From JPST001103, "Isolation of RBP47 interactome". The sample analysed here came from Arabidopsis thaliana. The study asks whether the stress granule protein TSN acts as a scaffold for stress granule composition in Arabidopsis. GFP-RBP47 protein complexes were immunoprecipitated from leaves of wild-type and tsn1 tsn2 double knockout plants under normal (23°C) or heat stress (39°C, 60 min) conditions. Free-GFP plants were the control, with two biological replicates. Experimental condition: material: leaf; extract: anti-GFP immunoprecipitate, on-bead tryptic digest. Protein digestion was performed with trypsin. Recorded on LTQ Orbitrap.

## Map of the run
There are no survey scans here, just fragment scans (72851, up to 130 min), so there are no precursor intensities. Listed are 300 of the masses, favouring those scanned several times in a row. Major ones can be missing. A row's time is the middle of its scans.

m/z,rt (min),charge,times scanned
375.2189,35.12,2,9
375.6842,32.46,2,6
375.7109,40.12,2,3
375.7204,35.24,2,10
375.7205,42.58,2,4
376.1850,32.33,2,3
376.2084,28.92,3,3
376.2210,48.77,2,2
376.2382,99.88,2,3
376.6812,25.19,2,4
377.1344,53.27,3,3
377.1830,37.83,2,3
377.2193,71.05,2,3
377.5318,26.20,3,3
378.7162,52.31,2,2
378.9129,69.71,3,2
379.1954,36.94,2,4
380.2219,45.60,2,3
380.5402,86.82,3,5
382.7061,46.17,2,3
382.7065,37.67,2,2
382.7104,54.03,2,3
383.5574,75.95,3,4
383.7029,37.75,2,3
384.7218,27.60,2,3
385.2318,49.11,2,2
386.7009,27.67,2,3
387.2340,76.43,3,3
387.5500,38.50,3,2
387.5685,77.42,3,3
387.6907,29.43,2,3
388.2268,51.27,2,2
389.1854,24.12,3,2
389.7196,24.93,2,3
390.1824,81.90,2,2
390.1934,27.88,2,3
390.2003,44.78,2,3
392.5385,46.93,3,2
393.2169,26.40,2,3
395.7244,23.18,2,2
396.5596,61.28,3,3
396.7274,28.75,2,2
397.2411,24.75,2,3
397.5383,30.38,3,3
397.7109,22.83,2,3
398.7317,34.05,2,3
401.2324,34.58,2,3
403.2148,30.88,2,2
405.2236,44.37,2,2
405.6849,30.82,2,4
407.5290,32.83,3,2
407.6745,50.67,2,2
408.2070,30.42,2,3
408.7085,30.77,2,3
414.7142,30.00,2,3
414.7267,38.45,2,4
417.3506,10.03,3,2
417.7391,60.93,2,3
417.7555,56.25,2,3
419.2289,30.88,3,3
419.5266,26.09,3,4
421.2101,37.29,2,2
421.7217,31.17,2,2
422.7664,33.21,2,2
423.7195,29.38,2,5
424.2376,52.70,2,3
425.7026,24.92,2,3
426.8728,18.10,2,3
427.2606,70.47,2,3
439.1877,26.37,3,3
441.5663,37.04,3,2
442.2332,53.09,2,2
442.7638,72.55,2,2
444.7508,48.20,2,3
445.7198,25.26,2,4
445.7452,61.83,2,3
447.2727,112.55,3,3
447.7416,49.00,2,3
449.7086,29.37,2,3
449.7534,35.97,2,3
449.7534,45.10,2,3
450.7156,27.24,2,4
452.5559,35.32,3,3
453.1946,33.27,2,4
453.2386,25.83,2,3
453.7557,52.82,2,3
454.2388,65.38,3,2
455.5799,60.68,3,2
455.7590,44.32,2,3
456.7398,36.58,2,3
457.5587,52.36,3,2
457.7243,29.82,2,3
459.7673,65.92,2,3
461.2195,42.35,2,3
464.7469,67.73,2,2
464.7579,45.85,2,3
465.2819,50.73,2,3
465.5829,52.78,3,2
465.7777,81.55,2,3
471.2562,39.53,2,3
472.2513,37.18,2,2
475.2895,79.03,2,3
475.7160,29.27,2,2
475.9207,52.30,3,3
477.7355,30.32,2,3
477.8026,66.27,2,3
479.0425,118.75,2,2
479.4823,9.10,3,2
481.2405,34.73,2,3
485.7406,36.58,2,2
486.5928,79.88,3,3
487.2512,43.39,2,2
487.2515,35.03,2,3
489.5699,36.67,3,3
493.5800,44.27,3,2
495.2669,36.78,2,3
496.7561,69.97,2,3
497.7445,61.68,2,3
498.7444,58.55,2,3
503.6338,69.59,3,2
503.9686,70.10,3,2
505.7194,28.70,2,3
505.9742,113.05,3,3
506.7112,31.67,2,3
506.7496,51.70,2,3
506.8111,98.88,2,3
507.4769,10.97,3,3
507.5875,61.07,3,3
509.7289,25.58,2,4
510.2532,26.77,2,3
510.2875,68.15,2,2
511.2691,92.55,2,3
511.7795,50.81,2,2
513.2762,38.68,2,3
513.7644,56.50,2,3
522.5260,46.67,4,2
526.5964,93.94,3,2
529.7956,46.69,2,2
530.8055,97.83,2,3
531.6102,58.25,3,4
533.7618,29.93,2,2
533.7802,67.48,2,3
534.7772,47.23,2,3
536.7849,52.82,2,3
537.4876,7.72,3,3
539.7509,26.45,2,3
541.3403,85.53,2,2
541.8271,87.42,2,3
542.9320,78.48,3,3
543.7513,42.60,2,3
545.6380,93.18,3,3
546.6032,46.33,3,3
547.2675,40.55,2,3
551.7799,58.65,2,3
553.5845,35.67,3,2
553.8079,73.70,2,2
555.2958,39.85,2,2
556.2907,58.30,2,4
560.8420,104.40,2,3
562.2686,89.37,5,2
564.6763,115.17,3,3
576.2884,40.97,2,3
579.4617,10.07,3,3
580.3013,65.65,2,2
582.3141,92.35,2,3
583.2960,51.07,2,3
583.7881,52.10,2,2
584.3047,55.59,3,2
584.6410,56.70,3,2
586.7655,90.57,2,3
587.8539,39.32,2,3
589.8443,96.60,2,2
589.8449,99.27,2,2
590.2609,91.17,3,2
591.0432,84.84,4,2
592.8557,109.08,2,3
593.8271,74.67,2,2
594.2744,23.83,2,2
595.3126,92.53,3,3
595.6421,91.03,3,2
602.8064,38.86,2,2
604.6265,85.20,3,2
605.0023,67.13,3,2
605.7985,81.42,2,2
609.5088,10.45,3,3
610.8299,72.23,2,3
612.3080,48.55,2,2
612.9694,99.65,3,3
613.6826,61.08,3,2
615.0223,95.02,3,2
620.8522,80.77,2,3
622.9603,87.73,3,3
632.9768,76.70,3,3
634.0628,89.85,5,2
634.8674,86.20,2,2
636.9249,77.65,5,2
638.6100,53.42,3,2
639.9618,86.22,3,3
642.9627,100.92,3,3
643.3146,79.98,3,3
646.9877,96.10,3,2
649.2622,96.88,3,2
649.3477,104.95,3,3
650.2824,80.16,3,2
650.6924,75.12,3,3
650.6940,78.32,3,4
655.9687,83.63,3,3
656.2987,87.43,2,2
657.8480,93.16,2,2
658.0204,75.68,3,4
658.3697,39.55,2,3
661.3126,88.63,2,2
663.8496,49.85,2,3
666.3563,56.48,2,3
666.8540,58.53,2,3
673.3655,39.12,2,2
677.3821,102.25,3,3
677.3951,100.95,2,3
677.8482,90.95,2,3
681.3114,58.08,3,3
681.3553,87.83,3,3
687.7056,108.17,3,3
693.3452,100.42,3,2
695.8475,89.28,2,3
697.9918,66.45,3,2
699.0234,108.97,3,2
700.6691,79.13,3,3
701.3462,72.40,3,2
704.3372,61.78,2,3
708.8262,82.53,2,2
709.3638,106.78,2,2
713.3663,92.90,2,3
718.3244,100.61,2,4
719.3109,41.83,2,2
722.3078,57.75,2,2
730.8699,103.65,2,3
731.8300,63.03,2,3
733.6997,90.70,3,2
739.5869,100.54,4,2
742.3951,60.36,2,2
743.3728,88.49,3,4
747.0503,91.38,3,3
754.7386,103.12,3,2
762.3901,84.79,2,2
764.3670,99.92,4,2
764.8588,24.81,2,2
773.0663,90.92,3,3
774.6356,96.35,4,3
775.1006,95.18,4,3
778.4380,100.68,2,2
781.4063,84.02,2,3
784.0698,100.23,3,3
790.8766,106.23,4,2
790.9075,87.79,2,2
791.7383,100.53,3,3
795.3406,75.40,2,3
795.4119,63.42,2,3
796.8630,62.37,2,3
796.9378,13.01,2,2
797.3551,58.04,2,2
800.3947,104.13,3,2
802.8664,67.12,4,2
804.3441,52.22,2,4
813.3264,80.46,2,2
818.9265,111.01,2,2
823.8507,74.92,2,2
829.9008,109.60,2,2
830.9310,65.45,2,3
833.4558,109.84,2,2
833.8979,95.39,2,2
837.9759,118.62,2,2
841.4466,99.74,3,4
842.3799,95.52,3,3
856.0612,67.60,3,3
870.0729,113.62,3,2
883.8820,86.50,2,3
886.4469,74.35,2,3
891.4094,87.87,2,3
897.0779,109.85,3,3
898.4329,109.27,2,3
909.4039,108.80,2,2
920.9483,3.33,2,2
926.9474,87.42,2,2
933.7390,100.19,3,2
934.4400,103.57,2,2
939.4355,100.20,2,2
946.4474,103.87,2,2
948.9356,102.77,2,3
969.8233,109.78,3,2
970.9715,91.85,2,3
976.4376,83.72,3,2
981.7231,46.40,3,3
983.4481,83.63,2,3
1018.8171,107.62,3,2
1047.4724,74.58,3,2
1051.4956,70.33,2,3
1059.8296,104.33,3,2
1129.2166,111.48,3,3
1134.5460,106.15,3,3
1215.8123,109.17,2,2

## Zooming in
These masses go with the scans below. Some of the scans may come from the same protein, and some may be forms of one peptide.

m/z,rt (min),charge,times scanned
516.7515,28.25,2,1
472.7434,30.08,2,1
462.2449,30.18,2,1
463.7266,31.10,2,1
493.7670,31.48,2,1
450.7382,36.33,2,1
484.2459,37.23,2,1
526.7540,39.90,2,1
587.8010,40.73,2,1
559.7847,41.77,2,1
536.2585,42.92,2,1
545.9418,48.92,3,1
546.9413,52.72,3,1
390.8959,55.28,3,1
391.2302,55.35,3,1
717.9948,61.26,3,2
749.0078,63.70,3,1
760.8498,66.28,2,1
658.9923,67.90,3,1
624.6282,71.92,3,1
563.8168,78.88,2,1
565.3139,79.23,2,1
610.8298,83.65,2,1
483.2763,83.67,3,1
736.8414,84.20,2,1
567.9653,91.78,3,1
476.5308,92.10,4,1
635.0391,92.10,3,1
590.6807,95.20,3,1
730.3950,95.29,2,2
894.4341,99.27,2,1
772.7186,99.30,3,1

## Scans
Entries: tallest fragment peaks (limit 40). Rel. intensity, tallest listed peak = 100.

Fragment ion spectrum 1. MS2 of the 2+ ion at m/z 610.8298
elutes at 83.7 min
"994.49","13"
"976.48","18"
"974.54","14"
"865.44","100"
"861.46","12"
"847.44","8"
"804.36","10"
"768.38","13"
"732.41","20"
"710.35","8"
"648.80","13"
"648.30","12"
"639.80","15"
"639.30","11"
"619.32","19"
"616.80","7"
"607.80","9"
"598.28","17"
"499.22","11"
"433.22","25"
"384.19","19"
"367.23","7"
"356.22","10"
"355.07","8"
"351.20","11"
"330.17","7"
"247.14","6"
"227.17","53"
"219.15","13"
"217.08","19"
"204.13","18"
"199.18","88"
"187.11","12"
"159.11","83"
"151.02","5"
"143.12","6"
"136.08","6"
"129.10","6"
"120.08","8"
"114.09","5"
Fragment ions: {"a(2)": 199.18, "b(2)": 227.17, "b(3)": 356.22, "y(3)": 384.19, "y(8) 2+": 433.22, "y(4)": 499.22, "y(5)": 598.28, "internal PGLVDH": 619.32, "y(7)": 768.38, "y(8)-H2O": 847.44, "y(8)": 865.44, "b(9)": 974.54, "y(9)-H2O": 976.48, "y(9)": 994.49}
Candidate: LLEPGLVDHID
Confidence: 0.99
Protein: ATP-dependent zinc metalloprotease FTSH 3, mitochondrial (FTSH3, Q84WU8)

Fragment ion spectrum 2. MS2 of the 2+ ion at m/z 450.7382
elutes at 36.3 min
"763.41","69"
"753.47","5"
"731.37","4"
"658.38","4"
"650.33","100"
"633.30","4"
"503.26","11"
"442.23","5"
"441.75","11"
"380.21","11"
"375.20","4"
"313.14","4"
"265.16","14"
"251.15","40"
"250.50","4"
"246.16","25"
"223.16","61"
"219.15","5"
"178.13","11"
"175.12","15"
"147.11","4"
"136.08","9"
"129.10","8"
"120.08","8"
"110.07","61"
Fragment ions: {"H immonium": 110.07, "F immonium": 120.08, "y(1)": 175.12, "a(2)": 223.16, "y(2)": 246.16, "b(2)": 251.15, "y(3)": 375.20, "b(3)-H2O": 380.21, "y(4)": 503.26, "y(5)-NH3": 633.30, "y(5)": 650.33, "y(6)": 763.41}
Candidate: HLFQEAR
Confidence: 0.99
Protein: ATP-dependent zinc metalloprotease FTSH 3, mitochondrial (FTSH3, Q84WU8)

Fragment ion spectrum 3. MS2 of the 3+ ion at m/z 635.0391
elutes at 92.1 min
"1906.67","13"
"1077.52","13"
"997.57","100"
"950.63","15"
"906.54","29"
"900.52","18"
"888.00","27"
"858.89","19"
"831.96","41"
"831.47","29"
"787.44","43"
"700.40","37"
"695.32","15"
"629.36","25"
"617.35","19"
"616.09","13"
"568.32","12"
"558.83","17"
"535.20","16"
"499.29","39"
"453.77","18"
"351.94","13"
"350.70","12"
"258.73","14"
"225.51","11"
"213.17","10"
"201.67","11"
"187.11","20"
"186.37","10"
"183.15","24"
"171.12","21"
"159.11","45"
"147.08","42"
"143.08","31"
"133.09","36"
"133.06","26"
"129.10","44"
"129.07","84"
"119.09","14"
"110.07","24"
Fragment ions: {"H immonium": 110.07, "y(6) 2+": 350.70, "b(8) 2+": 453.77, "y(9) 2+": 499.29, "p-NH3 3+": 629.36, "y(6)": 700.40, "y(7)": 787.44, "y(15) 2+": 831.47, "y(16) 2+": 888.00, "y(8)": 900.52, "b(8)": 906.54, "y(9)": 997.57}
Candidate: KLDVTVLHPLSPEVISR
Confidence: 0.90
Protein: protein-synthesizing GTPase (At1g04170, A0A384KBB6)

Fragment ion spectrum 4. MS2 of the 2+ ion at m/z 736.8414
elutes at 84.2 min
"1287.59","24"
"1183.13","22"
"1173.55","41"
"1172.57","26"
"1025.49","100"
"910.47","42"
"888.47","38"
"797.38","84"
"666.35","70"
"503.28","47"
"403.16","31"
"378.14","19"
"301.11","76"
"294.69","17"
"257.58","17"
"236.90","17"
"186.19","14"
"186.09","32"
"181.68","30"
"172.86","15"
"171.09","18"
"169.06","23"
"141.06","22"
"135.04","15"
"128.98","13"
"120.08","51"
Fragment ions: {"F immonium": 120.08, "b(2)-NH3": 169.06, "b(2)": 186.09, "b(3)": 301.11, "y(4)": 503.28, "y(5)": 666.35, "y(6)": 797.38, "y(7)": 910.47, "y(8)": 1025.49, "y(9)": 1172.57, "y(10)": 1287.59}
Candidate: ANDFDLMYEQVK
Confidence: 0.99
Protein: Phosphoribulokinase, chloroplastic (At1g32060, P25697)

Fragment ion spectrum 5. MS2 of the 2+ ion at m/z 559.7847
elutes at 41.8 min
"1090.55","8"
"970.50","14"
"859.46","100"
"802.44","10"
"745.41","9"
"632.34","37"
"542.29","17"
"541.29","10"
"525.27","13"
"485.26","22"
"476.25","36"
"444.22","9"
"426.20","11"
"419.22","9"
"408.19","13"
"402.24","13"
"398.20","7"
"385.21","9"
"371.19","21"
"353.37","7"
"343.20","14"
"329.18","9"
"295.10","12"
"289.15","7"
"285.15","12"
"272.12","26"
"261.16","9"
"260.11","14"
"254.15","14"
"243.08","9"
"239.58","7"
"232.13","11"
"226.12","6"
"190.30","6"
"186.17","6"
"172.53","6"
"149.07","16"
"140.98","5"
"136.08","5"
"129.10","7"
Fragment ions: {"y(1)-H2O": 129.10, "b(2)-NH3": 243.08, "b(2)": 260.11, "y(3)": 261.16, "internal GGLG": 285.15, "y(5)": 419.22, "y(6)": 476.25, "y(12)-H2O 2+": 485.26, "y(8)": 632.34, "y(9)": 745.41, "y(10)": 802.44, "y(11)": 859.46, "y(12)-NH3": 970.50}
Candidate: MQGGLGVGGTGGK
Confidence: 0.99
Protein: ATP-dependent zinc metalloprotease FTSH 3, mitochondrial (FTSH3, Q84WU8)

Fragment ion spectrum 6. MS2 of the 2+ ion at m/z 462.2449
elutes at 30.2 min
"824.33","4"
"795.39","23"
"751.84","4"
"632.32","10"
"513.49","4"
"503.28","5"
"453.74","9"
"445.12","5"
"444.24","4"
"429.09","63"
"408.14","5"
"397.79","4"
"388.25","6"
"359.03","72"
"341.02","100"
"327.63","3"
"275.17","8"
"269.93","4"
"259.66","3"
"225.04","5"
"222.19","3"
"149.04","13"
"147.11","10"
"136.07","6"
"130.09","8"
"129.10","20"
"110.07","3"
Fragment ions: {"y(1)-H2O": 129.10, "y(1)-NH3": 130.09, "Y immonium": 136.07, "y(1)": 147.11, "y(3)": 275.17, "y(4)": 388.25, "internal YED": 408.14, "p-NH3 2+": 453.74, "y(5)": 503.28, "y(6)": 632.32, "y(7)": 795.39}
Candidate: KYEDLGAK
Confidence: 0.99
Protein: ATP-dependent zinc metalloprotease FTSH 3, mitochondrial (FTSH3, Q84WU8) (or a close relative)

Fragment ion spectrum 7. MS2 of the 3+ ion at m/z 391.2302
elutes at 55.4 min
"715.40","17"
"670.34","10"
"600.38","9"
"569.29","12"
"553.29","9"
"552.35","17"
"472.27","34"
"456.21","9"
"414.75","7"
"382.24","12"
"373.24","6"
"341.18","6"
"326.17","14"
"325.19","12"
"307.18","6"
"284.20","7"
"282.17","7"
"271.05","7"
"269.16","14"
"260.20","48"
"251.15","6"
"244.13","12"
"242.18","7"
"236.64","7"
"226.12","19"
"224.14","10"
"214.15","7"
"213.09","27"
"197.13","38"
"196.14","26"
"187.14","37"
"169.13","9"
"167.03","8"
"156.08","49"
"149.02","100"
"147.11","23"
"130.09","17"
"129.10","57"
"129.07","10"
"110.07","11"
Fragment ions: {"y(1)-H2O": 129.10, "y(1)-NH3": 130.09, "y(1)": 147.11, "a(2)": 214.15, "b(2)-H2O": 224.14, "y(4) 2+": 236.64, "y(2)-H2O": 242.18, "y(2)": 260.20, "b(3)-H2O": 325.19, "b(3)-NH3": 326.17, "internal DKP": 341.18, "y(7) 2+": 414.75, "internal DKPD": 456.21, "y(4)": 472.27, "b(5)-H2O": 553.29, "y(5)": 600.38, "y(6)": 715.40}
Candidate: QITIDKPDIK at M+1
Confidence: 0.99
Protein: ATP-dependent zinc metalloprotease FTSH 3, mitochondrial (FTSH3, Q84WU8) (or a close relative)

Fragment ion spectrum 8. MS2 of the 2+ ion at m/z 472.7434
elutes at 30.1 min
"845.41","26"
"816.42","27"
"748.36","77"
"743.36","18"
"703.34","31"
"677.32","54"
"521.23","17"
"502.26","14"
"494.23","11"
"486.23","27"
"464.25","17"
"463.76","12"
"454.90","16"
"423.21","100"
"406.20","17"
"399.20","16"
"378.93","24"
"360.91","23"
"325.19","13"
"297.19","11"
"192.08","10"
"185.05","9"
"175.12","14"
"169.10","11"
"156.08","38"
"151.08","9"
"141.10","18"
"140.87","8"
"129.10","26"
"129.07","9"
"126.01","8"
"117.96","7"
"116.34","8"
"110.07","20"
Fragment ions: {"internal AG": 129.07, "internal PA-CO": 141.10, "internal PA": 169.10, "y(1)": 175.12, "a(4)": 297.19, "b(4)": 325.19, "y(4)": 406.20, "y(9) 2+": 423.21, "y(5)": 521.23, "y(7)": 677.32, "y(8)": 748.36, "y(9)": 845.41}
Candidate: VPAGVDSGSR
Confidence: 0.99
Protein: Chaperone protein dnaJ A6, chloroplastic (DJA6, Q9SJZ7)

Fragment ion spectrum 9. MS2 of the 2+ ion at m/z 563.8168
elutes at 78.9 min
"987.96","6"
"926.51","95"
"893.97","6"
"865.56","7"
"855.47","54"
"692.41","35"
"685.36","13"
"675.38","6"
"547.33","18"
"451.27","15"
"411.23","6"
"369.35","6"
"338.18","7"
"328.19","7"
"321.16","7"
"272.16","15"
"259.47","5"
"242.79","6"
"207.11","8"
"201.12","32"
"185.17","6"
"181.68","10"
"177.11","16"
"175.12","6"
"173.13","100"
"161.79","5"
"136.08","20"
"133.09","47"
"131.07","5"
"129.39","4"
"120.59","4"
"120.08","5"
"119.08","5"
Fragment ions: {"Y immonium": 136.08, "a(2)": 173.13, "y(1)": 175.12, "b(2)": 201.12, "b(3)": 272.16, "y(2)-NH3": 321.16, "y(2)": 338.18, "y(3)": 451.27, "y(4)-NH3": 547.33, "y(5)-NH3": 675.38, "y(5)": 692.41, "y(6)": 855.47, "y(7)": 926.51}
Candidate: SLAYQIIYR
Confidence: 0.99
Protein: Small ribosomal subunit protein uS7cz/uS7cy (rps7-A, P61841)

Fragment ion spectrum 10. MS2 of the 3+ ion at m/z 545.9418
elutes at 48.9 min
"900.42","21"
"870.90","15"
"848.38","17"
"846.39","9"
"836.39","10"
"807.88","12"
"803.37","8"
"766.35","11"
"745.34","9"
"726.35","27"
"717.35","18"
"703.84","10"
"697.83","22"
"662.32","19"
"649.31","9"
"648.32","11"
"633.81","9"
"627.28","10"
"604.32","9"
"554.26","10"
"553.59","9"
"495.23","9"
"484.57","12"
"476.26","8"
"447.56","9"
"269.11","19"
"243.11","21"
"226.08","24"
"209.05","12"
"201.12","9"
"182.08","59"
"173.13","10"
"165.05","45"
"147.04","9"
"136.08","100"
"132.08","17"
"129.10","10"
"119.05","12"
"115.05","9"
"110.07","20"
Fragment ions: {"H immonium": 110.07, "Y immonium": 136.08, "y(11) 2+": 697.83, "y(6)": 803.37, "y(7)": 900.42}
Candidate: IKLDHEPSYYSQR
Confidence: 0.90
Protein: ATP-dependent zinc metalloprotease FTSH 3, mitochondrial (FTSH3, Q84WU8) (or a close relative)

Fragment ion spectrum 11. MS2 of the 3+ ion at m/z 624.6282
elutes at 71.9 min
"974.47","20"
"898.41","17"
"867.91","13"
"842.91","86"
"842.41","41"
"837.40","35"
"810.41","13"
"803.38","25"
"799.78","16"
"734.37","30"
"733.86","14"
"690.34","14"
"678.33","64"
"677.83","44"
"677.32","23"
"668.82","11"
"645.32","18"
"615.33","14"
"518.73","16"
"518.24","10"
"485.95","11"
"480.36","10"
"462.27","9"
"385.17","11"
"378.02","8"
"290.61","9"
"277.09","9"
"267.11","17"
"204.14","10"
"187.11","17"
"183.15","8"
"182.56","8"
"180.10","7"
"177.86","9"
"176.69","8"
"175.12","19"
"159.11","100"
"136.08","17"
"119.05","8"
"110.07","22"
Fragment ions: {"H immonium": 110.07, "y(1)": 175.12, "b(2)": 267.11, "b(10) 2+": 518.24, "b(7)-H2O": 678.33, "y(6)": 690.34, "y(15) 2+": 803.38, "y(7)": 837.40, "y(16) 2+": 867.91, "b(9)": 898.41, "y(8)": 974.47}
Candidate: HEGATVTMAHFESAIDR
Confidence: 0.90
Protein: ATP-dependent zinc metalloprotease FTSH 3, mitochondrial (FTSH3, Q84WU8)

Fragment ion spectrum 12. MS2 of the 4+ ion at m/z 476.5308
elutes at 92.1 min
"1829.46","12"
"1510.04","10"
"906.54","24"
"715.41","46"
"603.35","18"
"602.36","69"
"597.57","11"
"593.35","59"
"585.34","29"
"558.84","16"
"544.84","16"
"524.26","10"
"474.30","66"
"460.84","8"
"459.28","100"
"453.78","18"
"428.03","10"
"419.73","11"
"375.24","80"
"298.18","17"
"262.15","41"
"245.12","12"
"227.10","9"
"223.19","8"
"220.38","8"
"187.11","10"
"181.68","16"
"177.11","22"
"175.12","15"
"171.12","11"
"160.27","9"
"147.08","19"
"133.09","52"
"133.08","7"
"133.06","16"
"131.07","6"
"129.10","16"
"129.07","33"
Fragment ions: {"y(1)": 175.12, "internal PE": 227.10, "y(2)-NH3": 245.12, "y(2)": 262.15, "internal PLS": 298.18, "y(3)": 375.24, "b(8) 2+": 453.78, "y(4)": 474.30, "b(10) 2+": 558.84, "y(5)-H2O": 585.34, "b(11)-H2O 2+": 593.35, "b(11) 2+": 602.36, "y(5)": 603.35, "b(13) 2+": 715.41, "b(8)": 906.54}
Candidate: KLDVTVLHPLSPEVISR
Confidence: 0.99
Protein: protein-synthesizing GTPase (At1g04170, A0A384KBB6)

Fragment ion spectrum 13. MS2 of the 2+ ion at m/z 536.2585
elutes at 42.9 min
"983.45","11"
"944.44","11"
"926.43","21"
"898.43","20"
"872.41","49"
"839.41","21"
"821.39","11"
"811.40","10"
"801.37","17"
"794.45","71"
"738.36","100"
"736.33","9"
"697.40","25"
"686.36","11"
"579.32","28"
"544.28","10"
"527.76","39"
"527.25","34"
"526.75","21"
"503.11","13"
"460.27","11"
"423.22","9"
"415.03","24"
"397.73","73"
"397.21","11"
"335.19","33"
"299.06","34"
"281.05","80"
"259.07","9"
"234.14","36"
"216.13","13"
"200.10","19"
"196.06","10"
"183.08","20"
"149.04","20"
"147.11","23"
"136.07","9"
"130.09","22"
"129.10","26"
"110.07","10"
Fragment ions: {"y(1)-H2O": 129.10, "y(1)-NH3": 130.09, "Y immonium": 136.07, "y(1)": 147.11, "b(2)-NH3": 183.08, "b(2)": 200.10, "y(2)-H2O": 216.13, "y(2)": 234.14, "y(3)": 397.21, "p-H2O 2+": 527.25, "y(4)": 544.28, "y(6)": 686.36, "y(7)": 801.37, "y(8)": 872.41, "y(9)-NH3": 983.45}
Candidate: AQADAAFYSK
Confidence: 0.99
Protein: Flotillin-like protein 1 (FLOT1, Q501E6)

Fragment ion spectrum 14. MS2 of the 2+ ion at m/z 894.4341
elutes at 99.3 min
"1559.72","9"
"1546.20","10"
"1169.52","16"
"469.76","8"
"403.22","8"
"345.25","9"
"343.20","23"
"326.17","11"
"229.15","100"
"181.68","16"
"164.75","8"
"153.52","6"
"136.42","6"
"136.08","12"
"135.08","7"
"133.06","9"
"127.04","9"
Fragment ions: {"Y immonium": 136.08, "y(2)": 229.15, "y(3)-NH3": 326.17, "y(3)": 343.20, "b(11)": 1169.52, "b(14)": 1559.72}
Candidate: DETPFSHGQGLYINPI
Confidence: 0.60
Protein: Lectin-like protein LEC (LEC, Q9LJR2), if the peptide is right

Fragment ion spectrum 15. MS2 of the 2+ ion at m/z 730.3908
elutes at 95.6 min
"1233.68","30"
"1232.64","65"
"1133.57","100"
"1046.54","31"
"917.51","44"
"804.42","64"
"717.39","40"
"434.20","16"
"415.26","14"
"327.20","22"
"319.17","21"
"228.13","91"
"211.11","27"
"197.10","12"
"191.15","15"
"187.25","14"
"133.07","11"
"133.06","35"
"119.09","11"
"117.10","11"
Fragment ions: {"b(2)-NH3": 211.11, "b(2)": 228.13, "y(3)": 319.17, "b(3)": 327.20, "y(4)": 434.20, "y(7)": 717.39, "y(8)": 804.42, "y(9)": 917.51, "y(10)": 1046.54, "y(11)": 1133.57, "y(12)": 1232.64}
Candidate: VQVSELSGLLDGSR
Confidence: 0.99
Protein: DEAD-box ATP-dependent RNA helicase 7 (RH7, Q39189)

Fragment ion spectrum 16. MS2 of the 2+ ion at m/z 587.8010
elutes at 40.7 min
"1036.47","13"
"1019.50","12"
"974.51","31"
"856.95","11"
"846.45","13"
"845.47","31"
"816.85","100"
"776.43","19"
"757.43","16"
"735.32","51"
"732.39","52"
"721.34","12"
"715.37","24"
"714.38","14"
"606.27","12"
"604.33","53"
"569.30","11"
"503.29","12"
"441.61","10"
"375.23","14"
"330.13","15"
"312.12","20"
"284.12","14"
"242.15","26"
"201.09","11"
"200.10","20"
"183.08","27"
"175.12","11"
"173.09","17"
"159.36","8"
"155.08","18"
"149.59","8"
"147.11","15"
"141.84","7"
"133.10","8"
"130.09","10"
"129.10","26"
Fragment ions: {"y(1)-H2O": 129.10, "y(1)-NH3": 130.09, "y(1)": 147.11, "a(2)": 173.09, "b(2)-H2O": 183.08, "b(2)": 201.09, "internal LQ": 242.15, "b(3)-H2O": 312.12, "b(3)": 330.13, "y(3)": 375.23, "y(4)": 503.29, "y(5)": 604.33, "y(6)-H2O": 714.38, "y(6)-NH3": 715.37, "y(6)": 732.39, "y(7)": 845.47, "y(8)": 974.51}
Candidate: EAELQTQVEK
Confidence: 0.99
Protein: Flotillin-like protein 1 (FLOT1, Q501E6) (or a close relative)

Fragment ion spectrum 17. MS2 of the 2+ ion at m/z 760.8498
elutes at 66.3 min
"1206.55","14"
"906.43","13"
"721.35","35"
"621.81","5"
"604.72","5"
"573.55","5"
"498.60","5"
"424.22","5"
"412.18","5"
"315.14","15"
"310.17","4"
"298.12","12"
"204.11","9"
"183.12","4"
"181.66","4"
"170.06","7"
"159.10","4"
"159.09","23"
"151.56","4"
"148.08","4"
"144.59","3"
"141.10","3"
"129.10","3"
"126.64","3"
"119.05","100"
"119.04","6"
Fragment ions: {"y(1)-H2O": 129.10, "W immonium": 159.09, "b(2)-NH3": 298.12, "y(2)": 310.17, "b(2)": 315.14, "y(3)": 424.22, "y(6)": 721.35, "y(8)": 906.43, "y(10)": 1206.55}
Candidate: WQWNGQPAENYK
Confidence: 0.90

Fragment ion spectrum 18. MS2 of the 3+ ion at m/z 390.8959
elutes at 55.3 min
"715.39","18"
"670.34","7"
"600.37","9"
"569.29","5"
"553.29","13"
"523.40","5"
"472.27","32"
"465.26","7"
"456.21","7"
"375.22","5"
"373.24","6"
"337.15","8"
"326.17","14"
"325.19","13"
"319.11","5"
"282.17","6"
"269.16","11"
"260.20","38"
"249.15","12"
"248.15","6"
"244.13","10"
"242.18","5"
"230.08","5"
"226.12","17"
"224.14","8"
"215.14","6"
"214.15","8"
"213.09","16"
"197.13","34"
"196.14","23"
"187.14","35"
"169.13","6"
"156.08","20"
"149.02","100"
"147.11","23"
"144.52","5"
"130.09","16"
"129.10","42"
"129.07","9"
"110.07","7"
Fragment ions: {"y(1)-H2O": 129.10, "y(1)-NH3": 130.09, "y(1)": 147.11, "a(2)": 214.15, "b(2)-H2O": 224.14, "y(2)-H2O": 242.18, "y(2)": 260.20, "b(3)-H2O": 325.19, "b(3)-NH3": 326.17, "y(3)": 375.22, "internal DKPD": 456.21, "y(8) 2+": 465.26, "y(4)": 472.27, "b(5)-H2O": 553.29, "y(5)": 600.37, "y(6)": 715.39}
Candidate: QITIDKPDIK
Confidence: 0.99
Protein: ATP-dependent zinc metalloprotease FTSH 3, mitochondrial (FTSH3, Q84WU8) (or a close relative)

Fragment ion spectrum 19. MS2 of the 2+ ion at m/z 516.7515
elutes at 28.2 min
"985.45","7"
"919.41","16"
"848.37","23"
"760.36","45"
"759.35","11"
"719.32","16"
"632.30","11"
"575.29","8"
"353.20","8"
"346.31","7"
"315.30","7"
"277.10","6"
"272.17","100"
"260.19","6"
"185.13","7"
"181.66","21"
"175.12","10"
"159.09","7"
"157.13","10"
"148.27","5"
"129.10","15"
Fragment ions: {"a(2)": 157.13, "y(1)": 175.12, "b(2)": 185.13, "y(6)": 632.30, "y(8)": 848.37, "y(9)": 919.41}
Candidate: IAESGPSESR
Confidence: 0.99
Protein: Uncharacterized protein F15D2.27 (F15D2.27, Q9C7R5)

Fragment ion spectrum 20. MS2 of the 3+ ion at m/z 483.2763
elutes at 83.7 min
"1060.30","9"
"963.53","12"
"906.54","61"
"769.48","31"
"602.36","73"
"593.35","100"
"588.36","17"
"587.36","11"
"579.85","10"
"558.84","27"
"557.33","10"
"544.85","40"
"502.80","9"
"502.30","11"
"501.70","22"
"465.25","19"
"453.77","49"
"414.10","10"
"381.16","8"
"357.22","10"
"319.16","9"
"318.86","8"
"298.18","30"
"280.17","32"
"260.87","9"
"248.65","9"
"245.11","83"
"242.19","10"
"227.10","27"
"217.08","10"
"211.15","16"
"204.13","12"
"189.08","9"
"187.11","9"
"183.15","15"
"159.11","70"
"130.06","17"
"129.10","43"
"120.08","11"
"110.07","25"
Relative to scan 12, the neutral mass is about 455.29 Da lighter. Recurring here: that scan's b(8), b(8) 2+, b(10) 2+ and b(11) 2+.
Fragment ions: {"H immonium": 110.07, "internal PL-CO": 183.15, "internal PL": 211.15, "y(2)-H2O": 227.10, "b(2)": 242.19, "y(2)": 245.11, "internal PLS-H2O": 280.17, "internal PLS": 298.18, "b(3)": 357.22, "b(8) 2+": 453.77, "b(9) 2+": 502.30, "b(5)": 557.33, "b(10) 2+": 558.84, "b(11)-H2O 2+": 593.35, "b(11) 2+": 602.36, "b(7)": 769.48, "b(8)": 906.54}
Candidate: KLDVTVLHPLSPE
Confidence: 0.99
Protein: protein-synthesizing GTPase (At1g04170, A0A384KBB6)

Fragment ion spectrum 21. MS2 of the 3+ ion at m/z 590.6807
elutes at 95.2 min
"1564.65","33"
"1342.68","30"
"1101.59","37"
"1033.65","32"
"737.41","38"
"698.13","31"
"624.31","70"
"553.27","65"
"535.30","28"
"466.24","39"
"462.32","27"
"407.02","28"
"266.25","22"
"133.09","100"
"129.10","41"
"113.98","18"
Fragment ions: {"y(4)": 466.24, "y(5)": 553.27, "y(6)": 624.31, "y(7)": 737.41, "b(11)": 1033.65, "y(11)": 1101.59}
Candidate: GTIVGIKPAPVIASFSGR
Confidence: 0.90
Protein: Subtilisin-like protease SBT1.6 (SBT1.6, O49607)

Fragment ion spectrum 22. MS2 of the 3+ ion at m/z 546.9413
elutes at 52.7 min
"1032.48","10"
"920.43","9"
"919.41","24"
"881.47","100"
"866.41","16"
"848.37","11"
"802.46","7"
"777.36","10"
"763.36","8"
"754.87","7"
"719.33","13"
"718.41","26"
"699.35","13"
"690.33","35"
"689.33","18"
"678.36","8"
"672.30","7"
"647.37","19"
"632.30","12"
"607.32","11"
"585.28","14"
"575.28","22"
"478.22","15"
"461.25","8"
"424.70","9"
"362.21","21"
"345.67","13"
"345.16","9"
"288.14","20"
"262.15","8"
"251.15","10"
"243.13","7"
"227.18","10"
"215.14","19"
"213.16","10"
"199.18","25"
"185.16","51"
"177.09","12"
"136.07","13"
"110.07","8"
Compared with scan 19, the neutral mass is about 606.31 Da heavier. Shared peaks include that scan's y(6), y(8) and y(9).
Fragment ions: {"H immonium": 110.07, "a(2)": 215.14, "b(2)": 243.13, "y(2)": 262.15, "y(5) 2+": 288.14, "y(4)": 478.22, "y(5)": 575.28, "y(11) 2+": 585.28, "b(5)": 607.32, "y(6)": 632.30, "b(13) 2+": 689.33, "y(13)-NH3 2+": 690.33, "y(7)": 719.33, "y(14) 2+": 763.36, "y(8)": 848.37, "y(9)": 919.41, "y(10)": 1032.48}
Candidate: LENIHIAESGPSESR
Confidence: 0.99
Protein: Uncharacterized protein F15D2.27 (F15D2.27, Q9C7R5)

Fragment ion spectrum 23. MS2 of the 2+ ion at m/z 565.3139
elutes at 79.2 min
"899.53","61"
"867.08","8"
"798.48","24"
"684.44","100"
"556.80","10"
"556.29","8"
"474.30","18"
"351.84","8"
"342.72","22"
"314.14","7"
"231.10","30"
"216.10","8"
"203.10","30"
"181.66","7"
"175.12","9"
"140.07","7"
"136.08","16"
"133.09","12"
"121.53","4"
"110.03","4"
Fragment ions: {"y(1)": 175.12, "a(2)": 203.10, "internal TN": 216.10, "b(2)": 231.10, "b(3)-H2O": 314.14, "y(6) 2+": 342.72, "y(4)": 474.30, "p-NH3 2+": 556.80, "y(6)": 684.44, "y(7)": 798.48, "y(8)": 899.53}
Candidate: TETNPLSVLR
Confidence: 0.99
Protein: Small ribosomal subunit protein uS7cz/uS7cy (rps7-A, P61841)

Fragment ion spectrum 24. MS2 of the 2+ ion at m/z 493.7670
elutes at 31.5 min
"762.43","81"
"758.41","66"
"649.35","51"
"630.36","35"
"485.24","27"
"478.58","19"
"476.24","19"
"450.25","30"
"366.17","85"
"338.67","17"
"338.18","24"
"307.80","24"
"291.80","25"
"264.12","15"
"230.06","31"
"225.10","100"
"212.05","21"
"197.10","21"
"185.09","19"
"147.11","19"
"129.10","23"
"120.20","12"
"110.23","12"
Fragment ions: {"y(1)-H2O": 129.10, "y(1)": 147.11, "a(2)": 197.10, "b(2)": 225.10, "b(3)": 338.18, "y(8) 2+": 450.25, "y(6)": 649.35, "y(7)": 762.43}
Candidate: SHLSNLSTK
Confidence: 0.99
Protein: Phosphoribulokinase, chloroplastic (At1g32060, P25697)

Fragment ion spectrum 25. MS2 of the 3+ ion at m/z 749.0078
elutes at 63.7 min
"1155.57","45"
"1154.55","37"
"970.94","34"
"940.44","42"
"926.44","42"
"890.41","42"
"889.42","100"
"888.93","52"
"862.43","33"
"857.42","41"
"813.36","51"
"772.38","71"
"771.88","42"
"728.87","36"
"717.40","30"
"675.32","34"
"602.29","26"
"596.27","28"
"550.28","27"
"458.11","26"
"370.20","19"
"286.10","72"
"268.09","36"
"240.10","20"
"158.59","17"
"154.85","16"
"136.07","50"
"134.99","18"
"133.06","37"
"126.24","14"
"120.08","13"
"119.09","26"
Fragment ions: no assignments
Candidate: none found

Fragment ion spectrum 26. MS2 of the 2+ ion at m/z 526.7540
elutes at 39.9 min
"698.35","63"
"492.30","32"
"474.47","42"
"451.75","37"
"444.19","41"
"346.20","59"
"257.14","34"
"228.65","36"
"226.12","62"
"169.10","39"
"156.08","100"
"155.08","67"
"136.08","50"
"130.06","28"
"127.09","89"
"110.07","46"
Fragment ions: {"H immonium": 110.07, "a(2)": 127.09, "b(2)": 155.08, "y(1)": 156.08, "internal PA": 169.10, "b(3)": 226.12, "y(7)": 698.35}
Candidate: GPAEASVDAVH
Confidence: 0.70
Protein: Phragmoplastin DRP1E (DRP1E, Q9FNX5), if the peptide is right

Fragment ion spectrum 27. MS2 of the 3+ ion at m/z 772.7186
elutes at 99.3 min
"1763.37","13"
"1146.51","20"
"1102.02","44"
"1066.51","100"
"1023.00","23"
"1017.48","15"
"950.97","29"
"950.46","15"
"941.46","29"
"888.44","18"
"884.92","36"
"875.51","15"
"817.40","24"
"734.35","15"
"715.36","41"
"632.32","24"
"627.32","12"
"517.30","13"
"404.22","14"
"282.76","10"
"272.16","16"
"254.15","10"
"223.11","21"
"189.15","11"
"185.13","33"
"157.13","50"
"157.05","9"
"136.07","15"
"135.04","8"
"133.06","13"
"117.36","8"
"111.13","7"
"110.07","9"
Fragment ions: {"H immonium": 110.07, "Y immonium": 136.07, "a(2)": 157.13, "b(2)": 185.13, "b(3)-H2O": 254.15, "b(3)": 272.16, "y(3)": 404.22, "y(4)": 517.30, "y(5)": 632.32, "y(13) 2+": 734.35, "y(7)": 817.40, "y(16) 2+": 884.92, "y(8)": 888.44, "y(17) 2+": 941.46, "y(9)": 1017.48, "y(18) 2+": 1023.00, "y(19) 2+": 1066.51, "y(20) 2+": 1102.02, "y(10)": 1146.51}
Candidate: LASYLDSVHALEEANADLEQK
Confidence: 0.99

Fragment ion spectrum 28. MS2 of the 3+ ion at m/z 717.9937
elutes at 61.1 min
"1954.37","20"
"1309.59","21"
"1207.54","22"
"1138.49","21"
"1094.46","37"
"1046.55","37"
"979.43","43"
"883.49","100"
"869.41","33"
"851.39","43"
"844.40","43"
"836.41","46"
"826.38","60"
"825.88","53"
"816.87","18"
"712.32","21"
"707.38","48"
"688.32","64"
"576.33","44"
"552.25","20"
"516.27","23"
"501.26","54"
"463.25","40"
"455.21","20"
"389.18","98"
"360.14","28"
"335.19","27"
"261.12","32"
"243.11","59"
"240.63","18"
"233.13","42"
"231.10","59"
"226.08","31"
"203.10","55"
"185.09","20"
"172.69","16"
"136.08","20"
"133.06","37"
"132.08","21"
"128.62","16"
Fragment ions: {"Y immonium": 136.08, "b(2)-NH3": 226.08, "b(2)": 243.11, "y(4)": 516.27, "y(6)": 688.32, "p-NH3 3+": 712.32, "y(15)-H2O 2+": 816.87, "y(15) 2+": 825.88, "b(9)-H2O": 826.38, "y(7)": 851.39, "y(16) 2+": 869.41, "y(8)": 979.43, "y(9)": 1094.46, "y(10)": 1207.54}
Candidate: NQTASPSSATLDQYGDGHFR
Confidence: 0.90
Protein: Phragmoplastin DRP1E (DRP1E, Q9FNX5)
Likely also present: TEELNKEVASNTEMIQTSK, charge 3, m/z 718.02; its peaks: b(2) 231.10, y(3) 335.19, b(3) 360.14, y(4) 463.25, y(5) 576.33, y(6) 707.38

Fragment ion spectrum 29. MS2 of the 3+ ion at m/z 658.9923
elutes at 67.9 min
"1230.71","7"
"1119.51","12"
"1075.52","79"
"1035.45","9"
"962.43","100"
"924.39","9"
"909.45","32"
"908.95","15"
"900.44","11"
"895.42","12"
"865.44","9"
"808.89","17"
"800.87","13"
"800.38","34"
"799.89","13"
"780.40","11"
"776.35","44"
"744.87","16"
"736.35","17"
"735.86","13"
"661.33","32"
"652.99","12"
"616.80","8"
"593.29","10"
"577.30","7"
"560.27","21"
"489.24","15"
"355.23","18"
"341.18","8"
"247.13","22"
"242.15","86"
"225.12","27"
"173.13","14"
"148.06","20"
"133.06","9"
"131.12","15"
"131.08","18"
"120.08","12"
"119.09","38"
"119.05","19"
Fragment ions: {"F immonium": 120.08, "a(2)": 131.08, "b(4)-H2O": 341.18, "y(11) 2+": 560.27, "y(12) 2+": 616.80, "p-H2O 3+": 652.99, "y(14)-H2O 2+": 735.86, "y(14)-NH3 2+": 736.35, "y(14) 2+": 744.87, "y(8)": 780.40, "y(15)-H2O 2+": 799.89, "y(15)-NH3 2+": 800.38, "y(15) 2+": 808.89, "y(16) 2+": 865.44, "y(9)": 895.42, "y(17)-NH3 2+": 900.44, "y(17) 2+": 908.95, "y(17) 2+ 13C": 909.45, "y(11)": 1119.51}
Candidate: SASLQQQISHDSGAATFAR
Confidence: 0.90
Likely also present: LQIWDTAGQER, charge 2, m/z 658.83; its peaks: b(2) 242.15, b(3) 355.23, y(4) 489.24, y(6) 661.33, y(7) 776.35, y(8) 962.43, y(9) 1075.52

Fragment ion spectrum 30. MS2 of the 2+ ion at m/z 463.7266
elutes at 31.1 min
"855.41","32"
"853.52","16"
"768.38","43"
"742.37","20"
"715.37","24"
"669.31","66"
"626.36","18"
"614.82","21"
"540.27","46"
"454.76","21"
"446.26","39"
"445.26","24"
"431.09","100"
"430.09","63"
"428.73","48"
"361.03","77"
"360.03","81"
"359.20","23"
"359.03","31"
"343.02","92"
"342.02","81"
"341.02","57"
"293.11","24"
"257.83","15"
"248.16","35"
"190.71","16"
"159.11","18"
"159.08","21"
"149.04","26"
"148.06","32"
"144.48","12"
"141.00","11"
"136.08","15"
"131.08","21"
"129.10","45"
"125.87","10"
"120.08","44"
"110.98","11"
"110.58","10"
Fragment ions: {"y(1)-H2O": 129.10, "a(2)": 131.08, "Y immonium": 136.08, "b(2)": 159.08, "y(2)": 248.16, "y(3)-H2O": 359.20, "y(4)": 540.27, "y(5)": 669.31, "y(6)": 768.38, "y(7)": 855.41}
Candidate: ASVEYETK
Confidence: 0.99
Protein: Flotillin-like protein 1 (FLOT1, Q501E6) (or a close relative)

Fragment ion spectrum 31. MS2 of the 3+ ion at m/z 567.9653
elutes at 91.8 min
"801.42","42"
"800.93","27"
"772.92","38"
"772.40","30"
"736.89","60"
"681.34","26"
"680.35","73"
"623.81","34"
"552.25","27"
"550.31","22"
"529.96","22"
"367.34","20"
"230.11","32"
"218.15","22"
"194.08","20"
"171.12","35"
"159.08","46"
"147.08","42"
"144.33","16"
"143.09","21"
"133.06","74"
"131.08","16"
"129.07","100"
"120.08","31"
Fragment ions: {"a(2)": 131.08, "b(2)": 159.08, "y(2)": 218.15, "b(3)": 230.11, "y(10) 2+": 623.81, "y(11) 2+": 680.35, "y(12) 2+": 736.89, "y(13) 2+": 772.40, "y(14) 2+": 800.93, "y(14) 2+ 13C": 801.42}
Candidate: TGAIIDEEVRDWVAK
Confidence: 0.90
Protein: ATP-dependent zinc metalloprotease FTSH 3, mitochondrial (FTSH3, Q84WU8)

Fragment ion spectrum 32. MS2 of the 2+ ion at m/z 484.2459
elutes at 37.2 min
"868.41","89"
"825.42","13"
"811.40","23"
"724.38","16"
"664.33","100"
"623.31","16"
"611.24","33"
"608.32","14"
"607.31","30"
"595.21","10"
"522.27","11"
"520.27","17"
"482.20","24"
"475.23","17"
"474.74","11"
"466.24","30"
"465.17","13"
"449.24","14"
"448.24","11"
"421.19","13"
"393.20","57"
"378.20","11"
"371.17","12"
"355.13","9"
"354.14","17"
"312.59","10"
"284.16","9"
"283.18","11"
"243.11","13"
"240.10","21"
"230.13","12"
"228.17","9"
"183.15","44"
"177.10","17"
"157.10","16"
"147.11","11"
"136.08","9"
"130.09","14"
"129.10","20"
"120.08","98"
Fragment ions: {"F immonium": 120.08, "a(2)": 129.10, "y(1)-NH3": 130.09, "y(1)": 147.11, "b(2)": 157.10, "y(4)": 378.20, "y(5)": 449.24, "y(6)": 520.27, "y(7)": 607.31, "y(8)": 664.33, "y(9)": 811.40, "y(10)": 868.41}
Candidate: VGFGSAASGSK
Confidence: 0.99
Protein: Fasciclin-like arabinogalactan protein 8 (FLA8, O22126)

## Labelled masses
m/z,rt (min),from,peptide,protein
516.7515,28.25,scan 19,IAESGPSESR,F15D2.27
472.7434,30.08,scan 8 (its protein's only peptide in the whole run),VPAGVDSGSR,DJA6 (rests on one peptide)
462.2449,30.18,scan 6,KYEDLGAK,FTSH3 (or a close relative)
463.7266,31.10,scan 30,ASVEYETK,FLOT1 (or a close relative)
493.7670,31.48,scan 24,SHLSNLSTK,At1g32060
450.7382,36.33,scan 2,HLFQEAR,FTSH3
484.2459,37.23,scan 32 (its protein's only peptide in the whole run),VGFGSAASGSK,FLA8 (rests on one peptide)
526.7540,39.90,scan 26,GPAEASVDAVH (uncertain),"DRP1E, if the peptide is right"
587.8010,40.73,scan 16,EAELQTQVEK,FLOT1 (or a close relative)
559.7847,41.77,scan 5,MQGGLGVGGTGGK,FTSH3
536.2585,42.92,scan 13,AQADAAFYSK,FLOT1
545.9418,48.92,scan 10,IKLDHEPSYYSQR,FTSH3 (or a close relative)
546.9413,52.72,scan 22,LENIHIAESGPSESR,F15D2.27
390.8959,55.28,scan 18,QITIDKPDIK,FTSH3 (or a close relative)
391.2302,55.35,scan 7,QITIDKPDIK at M+1,FTSH3 (or a close relative)
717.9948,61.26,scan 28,NQTASPSSATLDQYGDGHFR,DRP1E
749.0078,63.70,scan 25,no label,-
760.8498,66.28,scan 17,WQWNGQPAENYK,-
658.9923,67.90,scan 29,SASLQQQISHDSGAATFAR,-
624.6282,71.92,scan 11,HEGATVTMAHFESAIDR,FTSH3
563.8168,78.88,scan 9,SLAYQIIYR,rps7-A
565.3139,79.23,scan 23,TETNPLSVLR,rps7-A
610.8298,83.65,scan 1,LLEPGLVDHID,FTSH3
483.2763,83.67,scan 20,KLDVTVLHPLSPE,protein-synthesizing GTPase (A0A384KBB6)
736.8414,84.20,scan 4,ANDFDLMYEQVK,At1g32060
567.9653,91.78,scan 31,TGAIIDEEVRDWVAK,FTSH3
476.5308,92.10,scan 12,KLDVTVLHPLSPEVISR,protein-synthesizing GTPase (A0A384KBB6)
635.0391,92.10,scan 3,KLDVTVLHPLSPEVISR,protein-synthesizing GTPase (A0A384KBB6)
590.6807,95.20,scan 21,GTIVGIKPAPVIASFSGR,SBT1.6
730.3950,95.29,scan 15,VQVSELSGLLDGSR,RH7
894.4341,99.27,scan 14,DETPFSHGQGLYINPI (uncertain),"LEC, if the peptide is right"
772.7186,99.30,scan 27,LASYLDSVHALEEANADLEQK,-

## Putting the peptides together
- Scans 1, 2, 5, 6, 7, 10, 11, 18 and 31: 8 peptides of ATP-dependent zinc metalloprotease FTSH 3, mitochondrial (FTSH3, Q84WU8). These scans cover residues 168-178, 283-295, 346-353, 405-411, 486-495, 508-520, 547-563 and 705-719 of its 809 residues. 3 of the peptides could also come from a close relative.
- Scans 3, 12 and 20: 2 peptides of protein-synthesizing GTPase (At1g04170, A0A384KBB6). These scans cover residues 14-30 of its 465 residues.
- Scans 4 and 24: 2 peptides of Phosphoribulokinase, chloroplastic (At1g32060, P25697). These scans cover residues 124-135 and 334-342 of its 395 residues.
- Scans 9 and 23: 2 peptides of Small ribosomal subunit protein uS7cz/uS7cy (rps7-A, P61841). These scans cover residues 37-45 and 54-63 of its 155 residues.
- Scans 13, 16 and 30: 3 peptides of Flotillin-like protein 1 (FLOT1, Q501E6). These scans cover residues 275-284, 302-309 and 340-349 of its 470 residues. 2 of the peptides could also come from a close relative.
- Scans 19 and 22: 2 peptides of Uncharacterized protein F15D2.27 (F15D2.27, Q9C7R5). These scans cover residues 306-320 of its 858 residues.